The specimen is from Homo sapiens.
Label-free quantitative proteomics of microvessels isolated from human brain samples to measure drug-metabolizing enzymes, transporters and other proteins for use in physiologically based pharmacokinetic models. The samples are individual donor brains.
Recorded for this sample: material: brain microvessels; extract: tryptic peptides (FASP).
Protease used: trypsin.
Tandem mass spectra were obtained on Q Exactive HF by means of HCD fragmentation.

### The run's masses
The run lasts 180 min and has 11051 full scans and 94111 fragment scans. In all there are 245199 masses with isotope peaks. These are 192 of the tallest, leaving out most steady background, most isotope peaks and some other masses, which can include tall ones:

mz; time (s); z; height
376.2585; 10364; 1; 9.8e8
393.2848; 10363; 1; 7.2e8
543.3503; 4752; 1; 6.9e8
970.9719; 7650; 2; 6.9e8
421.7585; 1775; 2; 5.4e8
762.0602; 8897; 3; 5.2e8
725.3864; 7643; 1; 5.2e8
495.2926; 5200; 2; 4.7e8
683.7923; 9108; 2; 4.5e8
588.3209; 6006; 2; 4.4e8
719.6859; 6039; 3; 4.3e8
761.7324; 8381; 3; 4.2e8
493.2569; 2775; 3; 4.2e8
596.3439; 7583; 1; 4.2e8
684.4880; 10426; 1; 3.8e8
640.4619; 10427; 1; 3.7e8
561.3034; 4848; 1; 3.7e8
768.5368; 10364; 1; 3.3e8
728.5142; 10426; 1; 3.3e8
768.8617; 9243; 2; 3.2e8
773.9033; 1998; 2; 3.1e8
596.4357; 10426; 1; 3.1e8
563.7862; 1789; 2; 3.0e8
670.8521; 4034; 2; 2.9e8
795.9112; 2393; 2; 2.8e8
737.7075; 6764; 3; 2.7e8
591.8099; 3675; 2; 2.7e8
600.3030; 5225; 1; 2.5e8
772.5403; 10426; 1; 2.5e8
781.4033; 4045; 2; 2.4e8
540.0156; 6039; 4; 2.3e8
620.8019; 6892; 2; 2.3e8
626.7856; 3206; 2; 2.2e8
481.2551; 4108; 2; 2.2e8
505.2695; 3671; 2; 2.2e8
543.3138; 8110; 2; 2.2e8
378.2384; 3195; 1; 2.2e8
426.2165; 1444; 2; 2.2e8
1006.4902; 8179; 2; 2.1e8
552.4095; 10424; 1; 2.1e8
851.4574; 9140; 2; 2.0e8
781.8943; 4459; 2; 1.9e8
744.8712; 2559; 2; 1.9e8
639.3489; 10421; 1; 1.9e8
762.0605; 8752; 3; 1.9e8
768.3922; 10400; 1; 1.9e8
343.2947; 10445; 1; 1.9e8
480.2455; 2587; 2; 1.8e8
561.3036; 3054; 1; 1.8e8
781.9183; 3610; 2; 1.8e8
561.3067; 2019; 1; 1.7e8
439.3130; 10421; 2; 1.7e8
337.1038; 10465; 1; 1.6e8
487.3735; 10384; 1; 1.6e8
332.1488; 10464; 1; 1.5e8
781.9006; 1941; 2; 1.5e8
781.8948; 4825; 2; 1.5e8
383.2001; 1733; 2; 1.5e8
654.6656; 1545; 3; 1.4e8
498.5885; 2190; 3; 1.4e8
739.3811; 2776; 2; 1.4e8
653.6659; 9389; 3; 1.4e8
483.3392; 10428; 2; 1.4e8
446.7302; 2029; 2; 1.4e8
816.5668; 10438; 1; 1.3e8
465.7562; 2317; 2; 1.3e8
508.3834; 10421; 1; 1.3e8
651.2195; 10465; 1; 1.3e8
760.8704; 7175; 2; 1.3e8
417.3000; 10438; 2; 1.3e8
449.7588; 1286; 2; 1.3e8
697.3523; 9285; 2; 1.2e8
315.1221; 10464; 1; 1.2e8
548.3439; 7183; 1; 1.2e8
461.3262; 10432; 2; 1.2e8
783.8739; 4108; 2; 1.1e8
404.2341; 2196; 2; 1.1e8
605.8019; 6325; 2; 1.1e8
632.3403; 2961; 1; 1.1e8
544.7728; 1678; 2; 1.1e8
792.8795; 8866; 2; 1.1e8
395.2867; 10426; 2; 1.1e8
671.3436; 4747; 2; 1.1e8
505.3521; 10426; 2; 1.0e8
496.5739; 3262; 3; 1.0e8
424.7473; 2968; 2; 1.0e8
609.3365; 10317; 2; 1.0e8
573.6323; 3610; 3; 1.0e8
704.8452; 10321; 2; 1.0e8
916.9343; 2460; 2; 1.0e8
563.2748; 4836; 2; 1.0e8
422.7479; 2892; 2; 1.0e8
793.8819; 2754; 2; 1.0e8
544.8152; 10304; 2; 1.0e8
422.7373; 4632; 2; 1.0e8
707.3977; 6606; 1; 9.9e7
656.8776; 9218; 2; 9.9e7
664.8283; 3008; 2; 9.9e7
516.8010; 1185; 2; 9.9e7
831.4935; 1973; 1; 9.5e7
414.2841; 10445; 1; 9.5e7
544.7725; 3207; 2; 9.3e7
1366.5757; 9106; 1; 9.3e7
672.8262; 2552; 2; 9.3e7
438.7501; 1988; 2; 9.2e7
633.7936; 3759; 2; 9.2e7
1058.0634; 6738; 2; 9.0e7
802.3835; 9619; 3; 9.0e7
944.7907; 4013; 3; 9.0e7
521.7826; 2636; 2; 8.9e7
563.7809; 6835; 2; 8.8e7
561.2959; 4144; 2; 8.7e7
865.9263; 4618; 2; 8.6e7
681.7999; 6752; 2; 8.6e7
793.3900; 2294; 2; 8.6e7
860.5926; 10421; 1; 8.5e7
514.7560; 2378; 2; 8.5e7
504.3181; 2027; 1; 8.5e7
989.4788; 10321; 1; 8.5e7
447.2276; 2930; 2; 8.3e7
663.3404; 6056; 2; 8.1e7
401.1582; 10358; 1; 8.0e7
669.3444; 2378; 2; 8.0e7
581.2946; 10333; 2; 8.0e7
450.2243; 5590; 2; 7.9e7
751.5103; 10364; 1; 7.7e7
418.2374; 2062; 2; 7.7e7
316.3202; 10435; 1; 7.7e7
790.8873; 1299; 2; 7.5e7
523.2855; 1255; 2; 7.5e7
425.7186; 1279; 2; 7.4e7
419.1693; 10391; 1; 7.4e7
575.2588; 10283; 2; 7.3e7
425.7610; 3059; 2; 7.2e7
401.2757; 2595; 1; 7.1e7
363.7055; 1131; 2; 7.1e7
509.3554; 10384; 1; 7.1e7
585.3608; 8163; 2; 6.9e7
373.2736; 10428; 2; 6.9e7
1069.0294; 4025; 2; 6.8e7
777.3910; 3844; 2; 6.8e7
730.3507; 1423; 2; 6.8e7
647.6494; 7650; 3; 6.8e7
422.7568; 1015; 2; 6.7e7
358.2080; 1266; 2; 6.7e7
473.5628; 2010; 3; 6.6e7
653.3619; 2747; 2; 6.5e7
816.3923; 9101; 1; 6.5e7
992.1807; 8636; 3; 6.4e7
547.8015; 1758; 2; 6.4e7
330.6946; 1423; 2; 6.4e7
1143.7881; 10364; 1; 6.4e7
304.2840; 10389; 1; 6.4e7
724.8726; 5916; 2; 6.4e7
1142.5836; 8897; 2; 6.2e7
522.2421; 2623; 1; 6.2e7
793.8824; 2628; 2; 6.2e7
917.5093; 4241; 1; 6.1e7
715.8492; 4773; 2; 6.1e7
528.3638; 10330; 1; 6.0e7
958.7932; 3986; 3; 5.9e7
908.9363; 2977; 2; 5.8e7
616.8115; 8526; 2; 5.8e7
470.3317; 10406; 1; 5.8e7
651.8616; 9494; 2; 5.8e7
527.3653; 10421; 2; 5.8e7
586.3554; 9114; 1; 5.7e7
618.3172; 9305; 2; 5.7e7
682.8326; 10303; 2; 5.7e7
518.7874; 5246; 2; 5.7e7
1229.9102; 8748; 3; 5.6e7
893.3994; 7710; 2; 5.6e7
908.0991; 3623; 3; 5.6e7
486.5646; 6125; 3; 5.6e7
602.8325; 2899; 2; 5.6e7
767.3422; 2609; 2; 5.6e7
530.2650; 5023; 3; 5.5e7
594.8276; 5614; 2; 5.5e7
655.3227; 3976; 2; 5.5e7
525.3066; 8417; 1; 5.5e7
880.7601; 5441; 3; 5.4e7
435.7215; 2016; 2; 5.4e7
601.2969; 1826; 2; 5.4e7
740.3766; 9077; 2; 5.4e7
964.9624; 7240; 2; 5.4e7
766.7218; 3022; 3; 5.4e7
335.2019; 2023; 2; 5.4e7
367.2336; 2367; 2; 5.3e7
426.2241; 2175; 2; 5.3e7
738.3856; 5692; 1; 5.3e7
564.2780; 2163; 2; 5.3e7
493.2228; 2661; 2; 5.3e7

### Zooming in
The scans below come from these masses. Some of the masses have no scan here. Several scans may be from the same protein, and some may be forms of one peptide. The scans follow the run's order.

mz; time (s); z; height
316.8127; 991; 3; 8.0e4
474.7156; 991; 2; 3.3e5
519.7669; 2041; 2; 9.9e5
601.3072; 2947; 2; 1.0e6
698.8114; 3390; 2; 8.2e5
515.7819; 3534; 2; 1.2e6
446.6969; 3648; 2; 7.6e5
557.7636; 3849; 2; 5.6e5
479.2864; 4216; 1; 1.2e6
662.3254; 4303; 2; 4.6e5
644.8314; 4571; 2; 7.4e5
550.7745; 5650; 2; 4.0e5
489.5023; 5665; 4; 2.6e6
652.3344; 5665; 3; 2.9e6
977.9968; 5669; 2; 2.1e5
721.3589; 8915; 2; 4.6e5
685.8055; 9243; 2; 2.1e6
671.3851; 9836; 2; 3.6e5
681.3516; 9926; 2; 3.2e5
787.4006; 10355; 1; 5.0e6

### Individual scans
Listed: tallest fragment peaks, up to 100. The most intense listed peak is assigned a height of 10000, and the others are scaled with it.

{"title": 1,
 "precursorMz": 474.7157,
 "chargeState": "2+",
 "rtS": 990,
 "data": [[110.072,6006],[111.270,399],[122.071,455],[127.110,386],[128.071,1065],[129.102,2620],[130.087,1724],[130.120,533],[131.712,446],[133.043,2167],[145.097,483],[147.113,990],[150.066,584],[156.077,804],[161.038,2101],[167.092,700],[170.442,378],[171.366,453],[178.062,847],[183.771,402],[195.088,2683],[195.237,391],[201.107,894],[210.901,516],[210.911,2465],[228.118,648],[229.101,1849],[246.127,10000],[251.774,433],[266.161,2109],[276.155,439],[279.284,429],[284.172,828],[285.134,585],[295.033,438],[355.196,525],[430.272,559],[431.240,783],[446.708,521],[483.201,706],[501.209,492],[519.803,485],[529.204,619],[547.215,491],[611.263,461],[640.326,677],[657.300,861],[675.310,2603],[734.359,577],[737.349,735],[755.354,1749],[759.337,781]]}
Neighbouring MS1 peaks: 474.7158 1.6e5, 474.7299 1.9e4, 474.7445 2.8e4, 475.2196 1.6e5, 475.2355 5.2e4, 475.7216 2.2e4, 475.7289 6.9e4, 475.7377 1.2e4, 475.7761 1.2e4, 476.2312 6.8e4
Ranking:
  C[Carbamidomethyl]IEDFHK (confidence 95%)
Source protein: Lipoma-preferred partner (LPP, Q93052)
Assigned peaks: 110.072 immonium H; 129.102 y1-H2O; 130.087 y1-NH3; 133.043 a1; 147.113 y1; 246.127 a2; 266.161 y2-H2O; 284.172 y2; 285.134 int. FH; 431.240 y3; 529.204 int. EDFH; 657.300 y5-H2O; 675.310 y5

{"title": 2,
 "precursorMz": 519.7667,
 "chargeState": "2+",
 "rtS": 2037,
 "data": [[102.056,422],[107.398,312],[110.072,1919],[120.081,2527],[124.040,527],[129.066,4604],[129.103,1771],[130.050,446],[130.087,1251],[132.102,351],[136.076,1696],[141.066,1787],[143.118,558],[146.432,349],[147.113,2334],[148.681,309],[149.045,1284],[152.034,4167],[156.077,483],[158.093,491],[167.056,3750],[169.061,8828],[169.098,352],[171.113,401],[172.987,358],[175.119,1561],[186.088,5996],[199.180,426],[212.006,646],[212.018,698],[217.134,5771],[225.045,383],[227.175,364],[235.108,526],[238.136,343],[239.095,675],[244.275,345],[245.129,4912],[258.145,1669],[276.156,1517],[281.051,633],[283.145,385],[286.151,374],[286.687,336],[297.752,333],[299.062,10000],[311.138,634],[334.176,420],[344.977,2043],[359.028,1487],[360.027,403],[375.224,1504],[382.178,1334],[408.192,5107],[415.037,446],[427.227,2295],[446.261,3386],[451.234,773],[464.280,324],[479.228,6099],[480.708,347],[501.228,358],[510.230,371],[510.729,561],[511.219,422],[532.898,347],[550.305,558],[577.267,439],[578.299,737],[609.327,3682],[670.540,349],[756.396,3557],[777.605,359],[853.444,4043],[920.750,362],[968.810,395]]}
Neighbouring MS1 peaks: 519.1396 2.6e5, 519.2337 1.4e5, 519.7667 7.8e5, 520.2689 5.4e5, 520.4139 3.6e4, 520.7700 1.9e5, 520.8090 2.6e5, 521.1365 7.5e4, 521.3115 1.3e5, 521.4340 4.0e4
Ranking:
  GQPFYAVEK (confidence 99%)
Source protein: Lipoma-preferred partner (LPP, Q93052)
Assigned peaks: 102.056 immonium E; 120.081 immonium F; 129.103 y1-H2O; 130.087 y1-NH3; 136.076 immonium Y; 147.113 y1; 158.093 a2; 169.061 b2-NH3; 186.088 b2; 258.145 y2-H2O; 276.156 y2; 334.176 int. YAV; 375.224 y3; 382.178 int. FYA; 408.192 int. PFY; 427.227 y7(2+); 446.261 y4; 479.228 int. PFYA; 578.299 int. PFYAV; 609.327 y5; 756.396 y6; 853.444 y7

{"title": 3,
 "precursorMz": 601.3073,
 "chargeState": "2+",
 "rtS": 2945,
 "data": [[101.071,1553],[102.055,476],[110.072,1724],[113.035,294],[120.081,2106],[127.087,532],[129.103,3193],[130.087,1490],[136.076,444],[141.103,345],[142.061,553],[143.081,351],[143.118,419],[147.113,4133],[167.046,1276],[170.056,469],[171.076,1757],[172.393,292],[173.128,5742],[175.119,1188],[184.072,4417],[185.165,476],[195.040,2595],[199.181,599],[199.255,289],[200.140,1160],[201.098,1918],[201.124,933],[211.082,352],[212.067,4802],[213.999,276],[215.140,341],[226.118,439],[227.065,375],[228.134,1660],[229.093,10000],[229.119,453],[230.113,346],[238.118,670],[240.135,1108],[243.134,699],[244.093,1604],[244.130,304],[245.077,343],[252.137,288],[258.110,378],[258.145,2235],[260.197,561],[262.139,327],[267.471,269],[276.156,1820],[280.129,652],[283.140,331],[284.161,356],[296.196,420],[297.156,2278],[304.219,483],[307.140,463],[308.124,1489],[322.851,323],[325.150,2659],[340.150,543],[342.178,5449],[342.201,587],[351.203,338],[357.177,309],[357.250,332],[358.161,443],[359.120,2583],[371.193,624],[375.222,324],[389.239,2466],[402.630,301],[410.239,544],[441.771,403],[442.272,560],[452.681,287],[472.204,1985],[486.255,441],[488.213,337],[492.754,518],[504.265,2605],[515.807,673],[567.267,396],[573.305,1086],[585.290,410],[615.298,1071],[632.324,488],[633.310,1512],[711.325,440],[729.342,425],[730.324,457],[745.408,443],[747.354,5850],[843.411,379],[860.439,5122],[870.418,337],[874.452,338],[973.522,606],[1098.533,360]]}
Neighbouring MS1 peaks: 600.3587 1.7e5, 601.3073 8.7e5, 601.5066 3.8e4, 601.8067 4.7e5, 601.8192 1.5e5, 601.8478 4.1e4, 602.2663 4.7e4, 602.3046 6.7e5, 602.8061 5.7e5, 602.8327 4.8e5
Ranking:
  NNLLNEDLEK (confidence 99%)
Source protein: Protein kinase C and casein kinase substrate in neurons protein 1 (PACSIN1, Q9BY11)
Assigned peaks: 102.055 immonium E; 129.103 y1-H2O; 130.087 y1-NH3; 147.113 y1; 200.140 int. NL-CO; 201.098 a2; 211.082 b2-H2O; 212.067 b2-NH3; 215.140 int. LE-CO; 227.065 int. ED-H2O; 228.134 int. NL; 229.093 b2; 229.119 int. DL; 243.134 int. LE; 244.093 int. NE; 245.077 int. ED; 258.145 y2-H2O; 276.156 y2; 325.150 b3-NH3; 340.150 int. EDL-H2O; 342.178 b3; 357.177 int. LNE; 358.161 int. EDL; 359.120 int. NED; 389.239 y3; 472.204 int. LNED; 486.255 y4-H2O; 504.265 y4; 615.298 y5-H2O; 633.310 y5; 729.342 y6-H2O; 730.324 y6-NH3; 747.354 y6; 843.411 y7-NH3; 860.439 y7; 973.522 y8
Looks chimeric with: SIQEIQELDK (2+), giving 201.124 b2; 262.139 y2; 375.222 y3; 632.324 y5; 745.408 y6; 874.452 y7

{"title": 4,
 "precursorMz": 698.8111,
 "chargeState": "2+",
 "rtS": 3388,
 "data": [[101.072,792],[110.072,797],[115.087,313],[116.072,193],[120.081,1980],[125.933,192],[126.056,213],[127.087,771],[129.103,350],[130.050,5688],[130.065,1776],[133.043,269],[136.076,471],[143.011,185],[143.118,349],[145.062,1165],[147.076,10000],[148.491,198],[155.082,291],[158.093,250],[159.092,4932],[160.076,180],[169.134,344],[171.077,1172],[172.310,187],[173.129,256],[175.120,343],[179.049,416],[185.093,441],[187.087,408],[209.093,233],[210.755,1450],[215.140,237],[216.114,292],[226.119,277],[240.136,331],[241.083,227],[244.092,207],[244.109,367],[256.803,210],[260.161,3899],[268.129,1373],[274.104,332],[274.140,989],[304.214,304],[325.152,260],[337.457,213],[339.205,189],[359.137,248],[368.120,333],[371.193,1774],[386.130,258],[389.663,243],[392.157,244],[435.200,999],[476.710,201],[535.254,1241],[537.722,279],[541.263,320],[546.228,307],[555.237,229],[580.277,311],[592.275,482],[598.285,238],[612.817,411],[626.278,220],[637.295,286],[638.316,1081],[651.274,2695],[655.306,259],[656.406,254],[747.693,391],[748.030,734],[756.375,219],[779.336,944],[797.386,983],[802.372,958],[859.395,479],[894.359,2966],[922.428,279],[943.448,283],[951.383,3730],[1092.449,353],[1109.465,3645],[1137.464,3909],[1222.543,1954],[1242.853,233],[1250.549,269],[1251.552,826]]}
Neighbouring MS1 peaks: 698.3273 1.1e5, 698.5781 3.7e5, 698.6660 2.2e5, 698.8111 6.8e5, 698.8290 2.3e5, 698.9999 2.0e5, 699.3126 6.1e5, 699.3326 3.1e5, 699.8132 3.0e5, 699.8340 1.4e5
Ranking:
  RYDTDQDGWIQ (confidence 99%)
Source protein: Programmed cell death protein 6 (PDCD6, O75340)
Assigned peaks: 101.072 immonium Q; 130.050 y1-NH3; 136.076 immonium Y; 147.076 y1; 159.092 immonium W; 216.114 int. GW-CO; 244.092 int. DQ; 244.109 int. GW; 260.161 y2; 359.137 int. DGW; 435.200 b3; 651.274 b5; 779.336 b6; 894.359 b7; 951.383 b8; 1109.465 a9; 1137.464 b9; 1250.549 b10

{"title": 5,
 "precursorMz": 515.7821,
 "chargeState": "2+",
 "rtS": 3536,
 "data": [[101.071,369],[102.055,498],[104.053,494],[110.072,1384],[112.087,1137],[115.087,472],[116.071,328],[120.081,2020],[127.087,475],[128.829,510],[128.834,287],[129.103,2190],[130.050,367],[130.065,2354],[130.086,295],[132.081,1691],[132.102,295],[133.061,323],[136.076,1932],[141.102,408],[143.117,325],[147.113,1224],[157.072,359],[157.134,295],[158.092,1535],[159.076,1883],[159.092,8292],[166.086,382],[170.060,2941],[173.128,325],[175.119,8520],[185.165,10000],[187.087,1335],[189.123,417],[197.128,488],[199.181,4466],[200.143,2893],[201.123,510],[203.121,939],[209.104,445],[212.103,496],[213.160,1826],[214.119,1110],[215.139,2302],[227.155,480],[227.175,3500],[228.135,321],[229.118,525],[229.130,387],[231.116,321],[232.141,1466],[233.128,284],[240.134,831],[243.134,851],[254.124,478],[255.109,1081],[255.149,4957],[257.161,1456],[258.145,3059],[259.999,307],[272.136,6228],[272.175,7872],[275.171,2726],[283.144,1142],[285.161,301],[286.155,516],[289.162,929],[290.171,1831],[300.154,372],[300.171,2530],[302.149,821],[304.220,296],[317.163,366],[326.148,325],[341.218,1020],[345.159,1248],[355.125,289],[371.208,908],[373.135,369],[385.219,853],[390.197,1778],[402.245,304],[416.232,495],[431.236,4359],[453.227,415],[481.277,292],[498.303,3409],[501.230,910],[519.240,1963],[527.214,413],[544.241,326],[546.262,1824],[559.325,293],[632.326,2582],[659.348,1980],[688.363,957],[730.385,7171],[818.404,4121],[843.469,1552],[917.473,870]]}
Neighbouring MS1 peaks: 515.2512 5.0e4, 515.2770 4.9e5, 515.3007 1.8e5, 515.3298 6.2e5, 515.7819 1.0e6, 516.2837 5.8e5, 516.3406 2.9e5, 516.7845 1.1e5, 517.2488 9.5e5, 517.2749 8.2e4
Ranking:
  IVWLEDQK (confidence 99%)
Source protein: RNA transcription, translation and transport factor protein (RTRAF, Q9Y224)
Assigned peaks: 101.071 immonium Q; 102.055 immonium E; 129.103 y1-H2O; 130.086 y1-NH3; 147.113 y1; 159.092 immonium W; 185.165 a2; 213.160 b2; 257.161 y2-H2O; 258.145 y2-NH3; 275.171 y2; 355.125 int. EDQ-H2O; 373.135 int. EDQ; 390.197 y3; 501.230 y4-H2O; 519.240 y4; 544.241 int. WLED; 632.326 y5; 818.404 y6; 917.473 y7

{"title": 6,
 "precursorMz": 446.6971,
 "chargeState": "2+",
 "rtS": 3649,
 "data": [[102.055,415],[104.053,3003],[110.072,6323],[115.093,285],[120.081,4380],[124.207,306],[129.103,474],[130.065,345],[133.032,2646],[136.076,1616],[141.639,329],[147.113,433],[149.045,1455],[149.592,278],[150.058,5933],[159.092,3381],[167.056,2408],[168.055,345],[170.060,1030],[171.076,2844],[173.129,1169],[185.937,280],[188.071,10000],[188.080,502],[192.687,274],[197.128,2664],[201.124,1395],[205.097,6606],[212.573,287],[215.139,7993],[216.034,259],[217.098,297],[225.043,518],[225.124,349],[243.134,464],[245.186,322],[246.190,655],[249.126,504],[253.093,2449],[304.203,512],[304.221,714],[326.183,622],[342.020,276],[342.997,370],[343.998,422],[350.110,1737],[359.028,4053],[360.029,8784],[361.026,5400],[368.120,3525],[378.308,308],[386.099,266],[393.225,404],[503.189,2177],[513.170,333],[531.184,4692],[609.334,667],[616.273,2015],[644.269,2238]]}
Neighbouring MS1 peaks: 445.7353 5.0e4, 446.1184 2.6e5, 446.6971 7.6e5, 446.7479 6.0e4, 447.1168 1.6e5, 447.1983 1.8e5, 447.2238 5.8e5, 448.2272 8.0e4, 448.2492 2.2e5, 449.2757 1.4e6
Ranking:
  HDDYLVM (confidence 95%)
Source protein: RNA transcription, translation and transport factor protein (RTRAF, Q9Y224)
Assigned peaks: 104.053 immonium M; 110.072 immonium H; 136.076 immonium Y; 150.058 y1; 249.126 y2; 253.093 b2; 350.110 b3-H2O; 368.120 b3; 503.189 a4; 513.170 b4-H2O; 531.184 b4; 616.273 a5; 644.269 b5

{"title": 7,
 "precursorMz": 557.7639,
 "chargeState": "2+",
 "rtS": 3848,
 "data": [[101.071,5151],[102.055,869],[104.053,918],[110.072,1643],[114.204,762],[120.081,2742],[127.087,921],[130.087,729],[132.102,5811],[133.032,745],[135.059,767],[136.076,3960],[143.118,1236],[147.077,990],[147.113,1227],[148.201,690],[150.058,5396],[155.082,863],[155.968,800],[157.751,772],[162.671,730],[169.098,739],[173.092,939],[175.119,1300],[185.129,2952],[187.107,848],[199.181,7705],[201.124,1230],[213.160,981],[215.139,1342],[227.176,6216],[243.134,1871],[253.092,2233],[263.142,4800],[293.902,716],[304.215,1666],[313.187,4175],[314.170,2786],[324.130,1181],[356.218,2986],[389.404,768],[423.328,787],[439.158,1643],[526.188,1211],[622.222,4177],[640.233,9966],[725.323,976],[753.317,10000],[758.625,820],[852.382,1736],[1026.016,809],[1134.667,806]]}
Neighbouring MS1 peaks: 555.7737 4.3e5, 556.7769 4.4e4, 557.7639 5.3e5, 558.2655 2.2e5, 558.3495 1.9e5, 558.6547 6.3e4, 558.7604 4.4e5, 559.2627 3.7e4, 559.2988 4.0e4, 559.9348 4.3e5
Ranking:
  DHADSNIVIM (confidence 99%)
Source protein: Ras-related protein Rab-11B (RAB11B, Q15907) (or a close relative)
Assigned peaks: 104.053 immonium M; 110.072 immonium H; 150.058 y1; 253.092 b2; 263.142 y2; 324.130 b3; 439.158 b4; 526.188 b5; 622.222 b6-H2O; 640.233 b6; 725.323 a7; 753.317 b7; 852.382 b8

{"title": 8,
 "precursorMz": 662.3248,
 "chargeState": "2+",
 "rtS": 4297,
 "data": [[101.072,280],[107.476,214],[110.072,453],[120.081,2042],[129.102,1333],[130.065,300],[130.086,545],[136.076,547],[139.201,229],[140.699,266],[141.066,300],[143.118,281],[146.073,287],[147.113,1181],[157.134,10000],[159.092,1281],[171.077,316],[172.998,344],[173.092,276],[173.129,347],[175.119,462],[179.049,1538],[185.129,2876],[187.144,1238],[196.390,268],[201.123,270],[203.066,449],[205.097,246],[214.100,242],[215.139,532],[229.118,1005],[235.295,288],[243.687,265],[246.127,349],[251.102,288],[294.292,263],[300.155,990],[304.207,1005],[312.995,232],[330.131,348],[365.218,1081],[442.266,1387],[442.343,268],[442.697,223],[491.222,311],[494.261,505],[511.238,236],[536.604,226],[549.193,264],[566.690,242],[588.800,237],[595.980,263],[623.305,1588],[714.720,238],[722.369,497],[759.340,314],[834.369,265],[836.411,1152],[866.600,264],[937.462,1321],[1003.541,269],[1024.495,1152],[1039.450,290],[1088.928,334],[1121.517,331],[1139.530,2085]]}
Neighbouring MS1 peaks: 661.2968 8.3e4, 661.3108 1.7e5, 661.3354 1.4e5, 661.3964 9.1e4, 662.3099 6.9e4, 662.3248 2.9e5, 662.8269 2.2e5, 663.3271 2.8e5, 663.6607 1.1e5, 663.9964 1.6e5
Ranking:
  ALDSTNVEEAFK (confidence 99%)
Source protein: Ras-related protein Rab-11B (RAB11B, Q15907)
Assigned peaks: 120.081 immonium F; 129.102 y1-H2O; 130.086 y1-NH3; 147.113 y1; 157.134 a2; 185.129 b2; 201.123 int. LD-CO; 203.066 int. DS; 229.118 int. LD; 300.155 b3; 330.131 int. EEA; 365.218 y3; 494.261 y4; 623.305 y5; 722.369 y6; 836.411 y7; 937.462 y8; 1024.495 y9; 1121.517 y10-H2O; 1139.530 y10

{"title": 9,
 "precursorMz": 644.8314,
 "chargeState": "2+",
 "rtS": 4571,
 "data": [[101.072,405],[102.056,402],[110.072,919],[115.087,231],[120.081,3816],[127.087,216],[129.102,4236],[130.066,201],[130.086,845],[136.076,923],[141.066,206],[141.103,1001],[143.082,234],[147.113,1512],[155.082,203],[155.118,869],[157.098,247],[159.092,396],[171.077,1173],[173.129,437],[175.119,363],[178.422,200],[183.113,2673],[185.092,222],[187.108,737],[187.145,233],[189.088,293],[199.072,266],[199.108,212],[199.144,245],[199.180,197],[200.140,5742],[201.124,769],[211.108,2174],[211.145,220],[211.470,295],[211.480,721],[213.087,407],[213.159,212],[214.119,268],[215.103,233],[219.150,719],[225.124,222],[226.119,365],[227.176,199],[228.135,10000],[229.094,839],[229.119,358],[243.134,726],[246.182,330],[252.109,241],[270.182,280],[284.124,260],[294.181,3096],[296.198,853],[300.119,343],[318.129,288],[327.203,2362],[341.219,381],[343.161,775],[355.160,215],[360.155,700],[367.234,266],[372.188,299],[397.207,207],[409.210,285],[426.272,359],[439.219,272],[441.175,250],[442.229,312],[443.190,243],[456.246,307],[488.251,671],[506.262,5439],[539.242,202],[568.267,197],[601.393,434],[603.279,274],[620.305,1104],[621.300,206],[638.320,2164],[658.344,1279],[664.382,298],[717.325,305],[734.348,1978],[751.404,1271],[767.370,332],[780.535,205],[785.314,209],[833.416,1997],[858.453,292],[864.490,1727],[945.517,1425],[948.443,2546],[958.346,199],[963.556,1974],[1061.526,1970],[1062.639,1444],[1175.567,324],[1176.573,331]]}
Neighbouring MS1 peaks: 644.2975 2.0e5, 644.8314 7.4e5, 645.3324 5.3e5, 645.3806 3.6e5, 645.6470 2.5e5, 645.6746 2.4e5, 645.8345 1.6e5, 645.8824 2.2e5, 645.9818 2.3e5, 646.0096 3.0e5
Ranking:
  INLDVNNPDFK (confidence 99%)
Source protein: RNA transcription, translation and transport factor protein (RTRAF, Q9Y224)
Assigned peaks: 120.081 immonium F; 129.102 y1-H2O; 130.086 y1-NH3; 147.113 y1; 185.092 int. PD-CO; 187.108 int. DV-CO; 200.140 a2; 201.124 int. LD-CO; 211.108 b2-NH3; 213.087 int. PD; 214.119 int. VN; 215.103 int. DV; 228.135 b2; 229.094 int. NN; 229.119 int. LD; 294.181 y2; 341.219 b3; 343.161 int. NLD; 360.155 int. PDF; 409.210 y3; 439.219 b4-NH3; 441.175 int. NNPD; 442.229 int. NLDV; 443.190 int. DVNN; 456.246 b4; 488.251 y4-H2O; 506.262 y4; 603.279 y5-NH3; 620.305 y5; 717.325 y6-NH3; 734.348 y6; 833.416 y7; 948.443 y8; 1061.526 y9; 1175.567 y10; 1176.573 y10 iso1

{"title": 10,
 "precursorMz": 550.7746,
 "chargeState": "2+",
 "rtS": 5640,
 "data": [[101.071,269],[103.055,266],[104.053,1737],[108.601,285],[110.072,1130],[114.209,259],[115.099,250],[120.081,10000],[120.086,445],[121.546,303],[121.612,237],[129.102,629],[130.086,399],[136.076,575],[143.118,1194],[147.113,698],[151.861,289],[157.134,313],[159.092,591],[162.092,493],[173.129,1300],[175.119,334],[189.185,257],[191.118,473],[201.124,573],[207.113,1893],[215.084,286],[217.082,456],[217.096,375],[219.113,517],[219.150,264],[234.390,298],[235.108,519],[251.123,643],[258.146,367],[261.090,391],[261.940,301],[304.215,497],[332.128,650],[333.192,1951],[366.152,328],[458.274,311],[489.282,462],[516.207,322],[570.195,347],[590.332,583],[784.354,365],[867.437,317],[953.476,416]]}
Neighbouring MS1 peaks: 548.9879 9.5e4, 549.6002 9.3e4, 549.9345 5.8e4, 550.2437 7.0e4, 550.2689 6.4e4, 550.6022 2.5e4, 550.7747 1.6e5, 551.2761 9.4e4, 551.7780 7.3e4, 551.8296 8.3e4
Ranking:
  FSEFTGVWK (confidence 99%)
Source protein: Programmed cell death protein 6 (PDCD6, O75340)
Assigned peaks: 120.081 immonium F; 129.102 y1-H2O; 130.086 y1-NH3; 147.113 y1; 159.092 immonium W; 207.113 a2; 217.082 int. SE; 217.096 b2-H2O; 235.108 b2; 258.146 int. TGV; 333.192 y2; 489.282 y4; 590.332 y5; 953.476 y8

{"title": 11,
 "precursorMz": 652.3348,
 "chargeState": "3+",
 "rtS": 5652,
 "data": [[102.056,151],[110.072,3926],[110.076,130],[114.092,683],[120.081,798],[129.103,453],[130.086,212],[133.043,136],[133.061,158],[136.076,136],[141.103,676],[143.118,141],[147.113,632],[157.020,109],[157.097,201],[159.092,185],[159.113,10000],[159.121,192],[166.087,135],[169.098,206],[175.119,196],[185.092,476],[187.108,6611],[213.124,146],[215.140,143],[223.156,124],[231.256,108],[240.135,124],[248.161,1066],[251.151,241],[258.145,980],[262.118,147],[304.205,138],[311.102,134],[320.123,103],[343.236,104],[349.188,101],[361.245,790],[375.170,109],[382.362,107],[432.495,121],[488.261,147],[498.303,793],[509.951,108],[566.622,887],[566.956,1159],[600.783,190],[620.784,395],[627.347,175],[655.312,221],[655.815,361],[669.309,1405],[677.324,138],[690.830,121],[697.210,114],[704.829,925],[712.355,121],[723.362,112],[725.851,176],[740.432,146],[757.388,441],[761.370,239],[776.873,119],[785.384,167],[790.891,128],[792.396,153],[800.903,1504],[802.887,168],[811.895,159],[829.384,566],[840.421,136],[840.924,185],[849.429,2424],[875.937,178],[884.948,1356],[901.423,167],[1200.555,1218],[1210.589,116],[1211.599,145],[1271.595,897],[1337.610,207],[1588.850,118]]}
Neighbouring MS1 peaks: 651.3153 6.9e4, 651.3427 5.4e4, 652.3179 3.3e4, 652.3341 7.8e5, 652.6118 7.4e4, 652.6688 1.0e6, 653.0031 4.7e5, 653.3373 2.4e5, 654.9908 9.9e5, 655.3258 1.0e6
Ranking:
  SVAPSFRPEDELEHLTK (confidence 99%)
Source protein: Lipoma-preferred partner (LPP, Q93052)
Assigned peaks: 102.056 immonium E; 110.072 immonium H; 120.081 immonium F; 129.103 y1-H2O; 130.086 y1-NH3; 147.113 y1; 157.097 int. PS-CO; 159.113 a2; 169.098 b2-H2O; 185.092 int. PS; 187.108 b2; 215.140 int. LT; 223.156 int. HL-CO; 240.135 b3-H2O; 248.161 y2; 251.151 int. HL; 258.145 b3; 343.236 y3-H2O; 361.245 y3; 488.261 int. PSFR; 498.303 y4; 566.622 y14(3+); 566.956 y14(3+) iso1; 627.347 y5; 740.432 y6; 757.388 y12(2+); 792.396 y13-NH3(2+); 800.903 y13(2+); 840.421 y14-H2O(2+); 840.924 y14-NH3(2+); 849.429 y14(2+); 875.937 y15-H2O(2+); 884.948 y15(2+); 1210.589 y10; 1211.599 y10 iso1

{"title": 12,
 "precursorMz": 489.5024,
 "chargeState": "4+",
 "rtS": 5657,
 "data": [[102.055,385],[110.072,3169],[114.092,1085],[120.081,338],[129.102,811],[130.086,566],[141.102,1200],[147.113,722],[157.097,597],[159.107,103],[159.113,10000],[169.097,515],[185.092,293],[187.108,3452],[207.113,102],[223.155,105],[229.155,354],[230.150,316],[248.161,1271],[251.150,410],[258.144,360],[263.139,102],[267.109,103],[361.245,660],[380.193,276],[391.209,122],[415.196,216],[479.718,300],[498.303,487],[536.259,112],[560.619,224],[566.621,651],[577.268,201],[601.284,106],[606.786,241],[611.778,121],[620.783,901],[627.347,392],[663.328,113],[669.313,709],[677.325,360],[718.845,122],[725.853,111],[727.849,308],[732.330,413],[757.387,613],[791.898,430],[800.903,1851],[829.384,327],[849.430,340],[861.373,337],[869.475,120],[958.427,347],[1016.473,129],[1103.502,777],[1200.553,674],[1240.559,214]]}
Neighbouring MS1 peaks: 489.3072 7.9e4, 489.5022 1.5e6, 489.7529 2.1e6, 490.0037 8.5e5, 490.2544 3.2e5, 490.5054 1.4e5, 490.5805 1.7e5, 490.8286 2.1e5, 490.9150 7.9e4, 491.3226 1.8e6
Same neutral mass as scan 11, in a different charge state and at about the same time. Shared peaks include that scan's y2, y3, y4, y5, y12(2+), y13(2+), y14(2+) and y14(3+).
Ranking:
  SVAPSFRPEDELEHLTK (confidence 99%)
Source protein: Lipoma-preferred partner (LPP, Q93052)
Assigned peaks: 102.055 immonium E; 110.072 immonium H; 120.081 immonium F; 129.102 y1-H2O; 130.086 y1-NH3; 147.113 y1; 157.097 int. PS-CO; 159.113 a2; 169.097 b2-H2O; 185.092 int. PS; 187.108 b2; 223.155 int. HL-CO; 230.150 a3; 248.161 y2; 251.150 int. HL; 258.144 b3; 267.109 int. EH; 361.245 y3; 380.193 int. LEH; 391.209 int. SFR; 498.303 y4; 566.621 y14(3+); 627.347 y5; 757.387 y12(2+); 791.898 y13-H2O(2+); 800.903 y13(2+); 849.430 y14(2+); 869.475 y7

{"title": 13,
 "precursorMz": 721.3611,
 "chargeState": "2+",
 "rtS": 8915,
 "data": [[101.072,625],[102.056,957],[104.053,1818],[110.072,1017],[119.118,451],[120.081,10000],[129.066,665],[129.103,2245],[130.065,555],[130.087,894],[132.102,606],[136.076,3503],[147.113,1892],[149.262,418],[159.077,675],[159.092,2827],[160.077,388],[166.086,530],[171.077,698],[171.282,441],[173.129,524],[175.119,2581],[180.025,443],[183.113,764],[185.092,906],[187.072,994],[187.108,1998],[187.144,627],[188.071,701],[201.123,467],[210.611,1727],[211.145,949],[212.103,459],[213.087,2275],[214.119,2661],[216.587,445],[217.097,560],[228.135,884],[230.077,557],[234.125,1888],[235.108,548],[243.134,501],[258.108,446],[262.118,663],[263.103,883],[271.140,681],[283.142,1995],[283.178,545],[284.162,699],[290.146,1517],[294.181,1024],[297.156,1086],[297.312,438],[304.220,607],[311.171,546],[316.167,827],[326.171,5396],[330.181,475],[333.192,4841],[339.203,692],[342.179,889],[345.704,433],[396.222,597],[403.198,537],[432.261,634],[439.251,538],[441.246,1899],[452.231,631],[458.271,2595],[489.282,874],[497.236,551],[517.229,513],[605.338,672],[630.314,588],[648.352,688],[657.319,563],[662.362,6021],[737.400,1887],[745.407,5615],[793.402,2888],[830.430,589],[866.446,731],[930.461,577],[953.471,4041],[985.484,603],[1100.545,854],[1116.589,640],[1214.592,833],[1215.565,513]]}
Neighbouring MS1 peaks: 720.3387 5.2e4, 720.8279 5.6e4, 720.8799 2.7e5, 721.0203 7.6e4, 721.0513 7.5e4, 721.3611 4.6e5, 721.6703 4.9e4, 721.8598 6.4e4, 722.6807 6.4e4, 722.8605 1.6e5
Compared with scan 10, the neutral mass is about 341.17 Da heavier. Recurring here: scan 10's y1, y2, y4 and y8.
Ranking:
  AGVNFSEFTGVWK (confidence 99%)
Source protein: Programmed cell death protein 6 (PDCD6, O75340)
Assigned peaks: 101.072 a2; 102.056 immonium E; 120.081 immonium F; 129.066 b2; 129.103 y1-H2O; 130.087 y1-NH3; 147.113 y1; 159.092 immonium W; 228.135 b3; 271.140 int. GVN; 316.167 y2-NH3; 333.192 y2; 342.179 b4; 432.261 y3; 489.282 y4; 737.400 y6; 866.446 y7; 953.471 y8; 1100.545 y9; 1214.592 y10

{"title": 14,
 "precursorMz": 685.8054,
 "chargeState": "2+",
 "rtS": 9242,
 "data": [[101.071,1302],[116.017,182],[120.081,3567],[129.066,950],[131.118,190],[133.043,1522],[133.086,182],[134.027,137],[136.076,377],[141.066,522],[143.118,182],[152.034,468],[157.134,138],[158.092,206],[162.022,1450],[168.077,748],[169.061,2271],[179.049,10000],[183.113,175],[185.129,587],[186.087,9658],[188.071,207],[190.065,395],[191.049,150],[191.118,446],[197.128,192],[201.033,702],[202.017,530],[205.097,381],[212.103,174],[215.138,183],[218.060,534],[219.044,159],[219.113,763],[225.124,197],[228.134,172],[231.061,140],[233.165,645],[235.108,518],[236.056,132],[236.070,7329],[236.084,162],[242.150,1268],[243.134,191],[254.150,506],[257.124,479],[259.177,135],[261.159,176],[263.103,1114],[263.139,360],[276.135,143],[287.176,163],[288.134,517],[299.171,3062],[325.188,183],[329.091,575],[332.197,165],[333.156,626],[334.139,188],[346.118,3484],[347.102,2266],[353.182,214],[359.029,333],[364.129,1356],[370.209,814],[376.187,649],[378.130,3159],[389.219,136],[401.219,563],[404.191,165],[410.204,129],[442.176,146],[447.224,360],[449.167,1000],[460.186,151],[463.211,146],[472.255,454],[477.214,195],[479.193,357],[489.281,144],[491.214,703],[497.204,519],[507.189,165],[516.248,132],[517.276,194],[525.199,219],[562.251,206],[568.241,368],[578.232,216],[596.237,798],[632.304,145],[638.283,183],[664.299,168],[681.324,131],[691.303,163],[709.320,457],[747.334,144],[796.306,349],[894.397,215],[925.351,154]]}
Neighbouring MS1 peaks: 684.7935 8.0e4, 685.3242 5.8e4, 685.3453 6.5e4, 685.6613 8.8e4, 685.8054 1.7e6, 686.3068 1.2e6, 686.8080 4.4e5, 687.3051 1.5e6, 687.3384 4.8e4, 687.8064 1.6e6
Ranking:
  GQIAFDDFIQGC[Carbamidomethyl] (confidence 99%)
Source protein: Programmed cell death protein 6 (PDCD6, O75340)
Assigned peaks: 101.071 immonium Q; 120.081 immonium F; 133.043 immonium C(cam); 157.134 int. IA-CO; 158.092 a2; 168.077 b2-H2O; 169.061 b2-NH3; 179.049 y1; 185.129 int. IA; 186.087 b2; 191.118 int. AF-CO; 218.060 y2-H2O; 219.113 int. AF; 231.061 int. DD; 233.165 int. FI-CO; 235.108 int. FD-CO; 236.070 y2; 242.150 int. QI; 261.159 int. FI; 263.103 int. FD; 299.171 b3; 332.197 int. IAF; 334.139 int. AFD; 346.118 y3-H2O; 347.102 y3-NH3; 353.182 b4-NH3; 364.129 y3; 370.209 b4; 376.187 int. DFI; 378.130 int. FDD; 389.219 int. FIQ; 447.224 int. IAFD; 449.167 int. AFDD; 460.186 y4-NH3; 477.214 y4; 489.281 a5; 491.214 int. DDFI; 517.276 b5; 525.199 int. FDDF; 632.304 b6; 747.334 b7; 894.397 b8

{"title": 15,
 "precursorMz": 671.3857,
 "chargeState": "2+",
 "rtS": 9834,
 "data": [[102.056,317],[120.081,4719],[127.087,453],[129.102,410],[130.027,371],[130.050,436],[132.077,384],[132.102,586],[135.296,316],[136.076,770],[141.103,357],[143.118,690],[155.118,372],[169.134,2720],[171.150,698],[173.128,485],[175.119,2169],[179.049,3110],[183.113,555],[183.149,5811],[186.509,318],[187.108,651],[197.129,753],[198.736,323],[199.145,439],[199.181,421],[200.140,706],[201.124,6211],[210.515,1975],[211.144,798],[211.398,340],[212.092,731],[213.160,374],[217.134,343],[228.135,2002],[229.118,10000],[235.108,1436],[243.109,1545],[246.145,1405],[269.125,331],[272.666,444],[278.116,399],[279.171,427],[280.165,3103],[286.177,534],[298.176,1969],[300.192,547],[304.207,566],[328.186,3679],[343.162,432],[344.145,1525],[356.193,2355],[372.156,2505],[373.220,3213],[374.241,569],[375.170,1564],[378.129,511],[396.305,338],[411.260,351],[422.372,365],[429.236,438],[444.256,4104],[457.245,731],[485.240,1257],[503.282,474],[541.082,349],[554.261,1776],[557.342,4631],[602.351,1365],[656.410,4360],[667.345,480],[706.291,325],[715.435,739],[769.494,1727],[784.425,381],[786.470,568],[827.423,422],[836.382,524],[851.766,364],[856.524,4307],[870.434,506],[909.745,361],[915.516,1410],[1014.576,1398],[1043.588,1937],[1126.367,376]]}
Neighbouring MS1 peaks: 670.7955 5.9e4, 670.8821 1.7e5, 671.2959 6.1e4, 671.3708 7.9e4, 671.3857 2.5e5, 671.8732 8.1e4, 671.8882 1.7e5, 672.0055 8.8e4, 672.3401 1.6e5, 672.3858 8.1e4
Ranking:
  DLVVEAIVENLK (confidence 99%)
Source protein: Hydroxyacyl-coenzyme A dehydrogenase, mitochondrial (HADH, Q16836)
Assigned peaks: 102.056 immonium E; 129.102 y1-H2O; 201.124 a2; 229.118 b2; 300.192 a3; 328.186 b3; 343.162 int. VEN; 374.241 y3; 503.282 y4; 602.351 y5; 715.435 y6; 786.470 y7; 915.516 y8; 1014.576 y9

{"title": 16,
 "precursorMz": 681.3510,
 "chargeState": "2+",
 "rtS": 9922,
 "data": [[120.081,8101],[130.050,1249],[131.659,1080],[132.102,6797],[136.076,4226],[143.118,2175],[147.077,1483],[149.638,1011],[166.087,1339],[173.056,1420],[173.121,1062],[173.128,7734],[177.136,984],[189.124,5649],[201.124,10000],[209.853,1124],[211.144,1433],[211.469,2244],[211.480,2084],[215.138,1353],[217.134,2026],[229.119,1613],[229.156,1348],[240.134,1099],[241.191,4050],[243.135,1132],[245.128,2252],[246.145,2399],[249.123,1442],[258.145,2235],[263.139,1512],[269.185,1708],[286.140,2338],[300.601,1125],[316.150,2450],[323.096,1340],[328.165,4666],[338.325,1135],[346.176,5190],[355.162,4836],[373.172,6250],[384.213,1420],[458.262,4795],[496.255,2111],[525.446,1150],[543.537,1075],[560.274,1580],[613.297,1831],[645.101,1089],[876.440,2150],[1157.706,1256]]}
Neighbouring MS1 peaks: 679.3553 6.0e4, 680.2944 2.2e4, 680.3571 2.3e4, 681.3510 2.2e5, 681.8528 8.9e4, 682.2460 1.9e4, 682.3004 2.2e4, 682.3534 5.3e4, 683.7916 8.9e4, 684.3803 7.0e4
Ranking:
  SLDGIPFTVDAGGL (confidence 99%)
Source protein: Lipoma-preferred partner (LPP, Q93052)
Assigned peaks: 120.081 immonium F; 132.102 y1; 173.056 int. DG; 173.128 a2; 189.124 y2; 201.124 b2; 211.144 int. IP; 217.134 int. PF-CO; 229.119 int. LD; 245.128 int. PF; 246.145 y3; 249.123 int. FT; 286.140 int. LDG; 316.150 b3; 328.165 int. PFT-H2O; 346.176 int. PFT; 355.162 b4-H2O; 373.172 b4; 560.274 int. PFTVD; 876.440 y9

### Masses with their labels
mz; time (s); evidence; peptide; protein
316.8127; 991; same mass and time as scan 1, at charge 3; C[Carbamidomethyl]IEDFHK; LPP
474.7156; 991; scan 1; C[Carbamidomethyl]IEDFHK; LPP
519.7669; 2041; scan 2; GQPFYAVEK; LPP
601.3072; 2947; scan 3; NNLLNEDLEK; PACSIN1
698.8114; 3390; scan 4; RYDTDQDGWIQ; PDCD6
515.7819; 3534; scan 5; IVWLEDQK; RTRAF
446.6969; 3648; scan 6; HDDYLVM; RTRAF
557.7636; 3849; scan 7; DHADSNIVIM; RAB11B (or a close relative)
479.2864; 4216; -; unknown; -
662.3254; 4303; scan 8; ALDSTNVEEAFK; RAB11B
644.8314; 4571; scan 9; INLDVNNPDFK; RTRAF
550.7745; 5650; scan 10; FSEFTGVWK; PDCD6
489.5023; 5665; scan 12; SVAPSFRPEDELEHLTK; LPP
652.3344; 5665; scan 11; SVAPSFRPEDELEHLTK; LPP
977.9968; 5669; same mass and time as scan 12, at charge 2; SVAPSFRPEDELEHLTK; LPP
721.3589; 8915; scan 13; AGVNFSEFTGVWK; PDCD6
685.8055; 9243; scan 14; GQIAFDDFIQGC[Carbamidomethyl]; PDCD6
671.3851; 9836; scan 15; DLVVEAIVENLK; HADH
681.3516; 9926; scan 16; SLDGIPFTVDAGGL; LPP
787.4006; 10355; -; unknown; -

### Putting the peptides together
- Scans 1, 2, 11, 12 and 16: 4 peptides of Lipoma-preferred partner (LPP, Q93052). These scans cover residues 382-398, 453-461, 508-521 and 524-530 of its 612 residues.
- Scans 4, 10, 13 and 14: 4 peptides of Programmed cell death protein 6 (PDCD6, O75340). These scans cover residues 78-90, 144-155 and 167-177 of its 191 residues.
- Scans 5, 6 and 9: 3 peptides of RNA transcription, translation and transport factor protein (RTRAF, Q9Y224). These scans cover residues 29-36, 121-131 and 146-152 of its 244 residues.
- Scans 7 and 8: 2 peptides of Ras-related protein Rab-11B (RAB11B, Q15907). These scans cover residues 111-120 and 155-166 of its 218 residues. 1 of the peptides could also come from a close relative.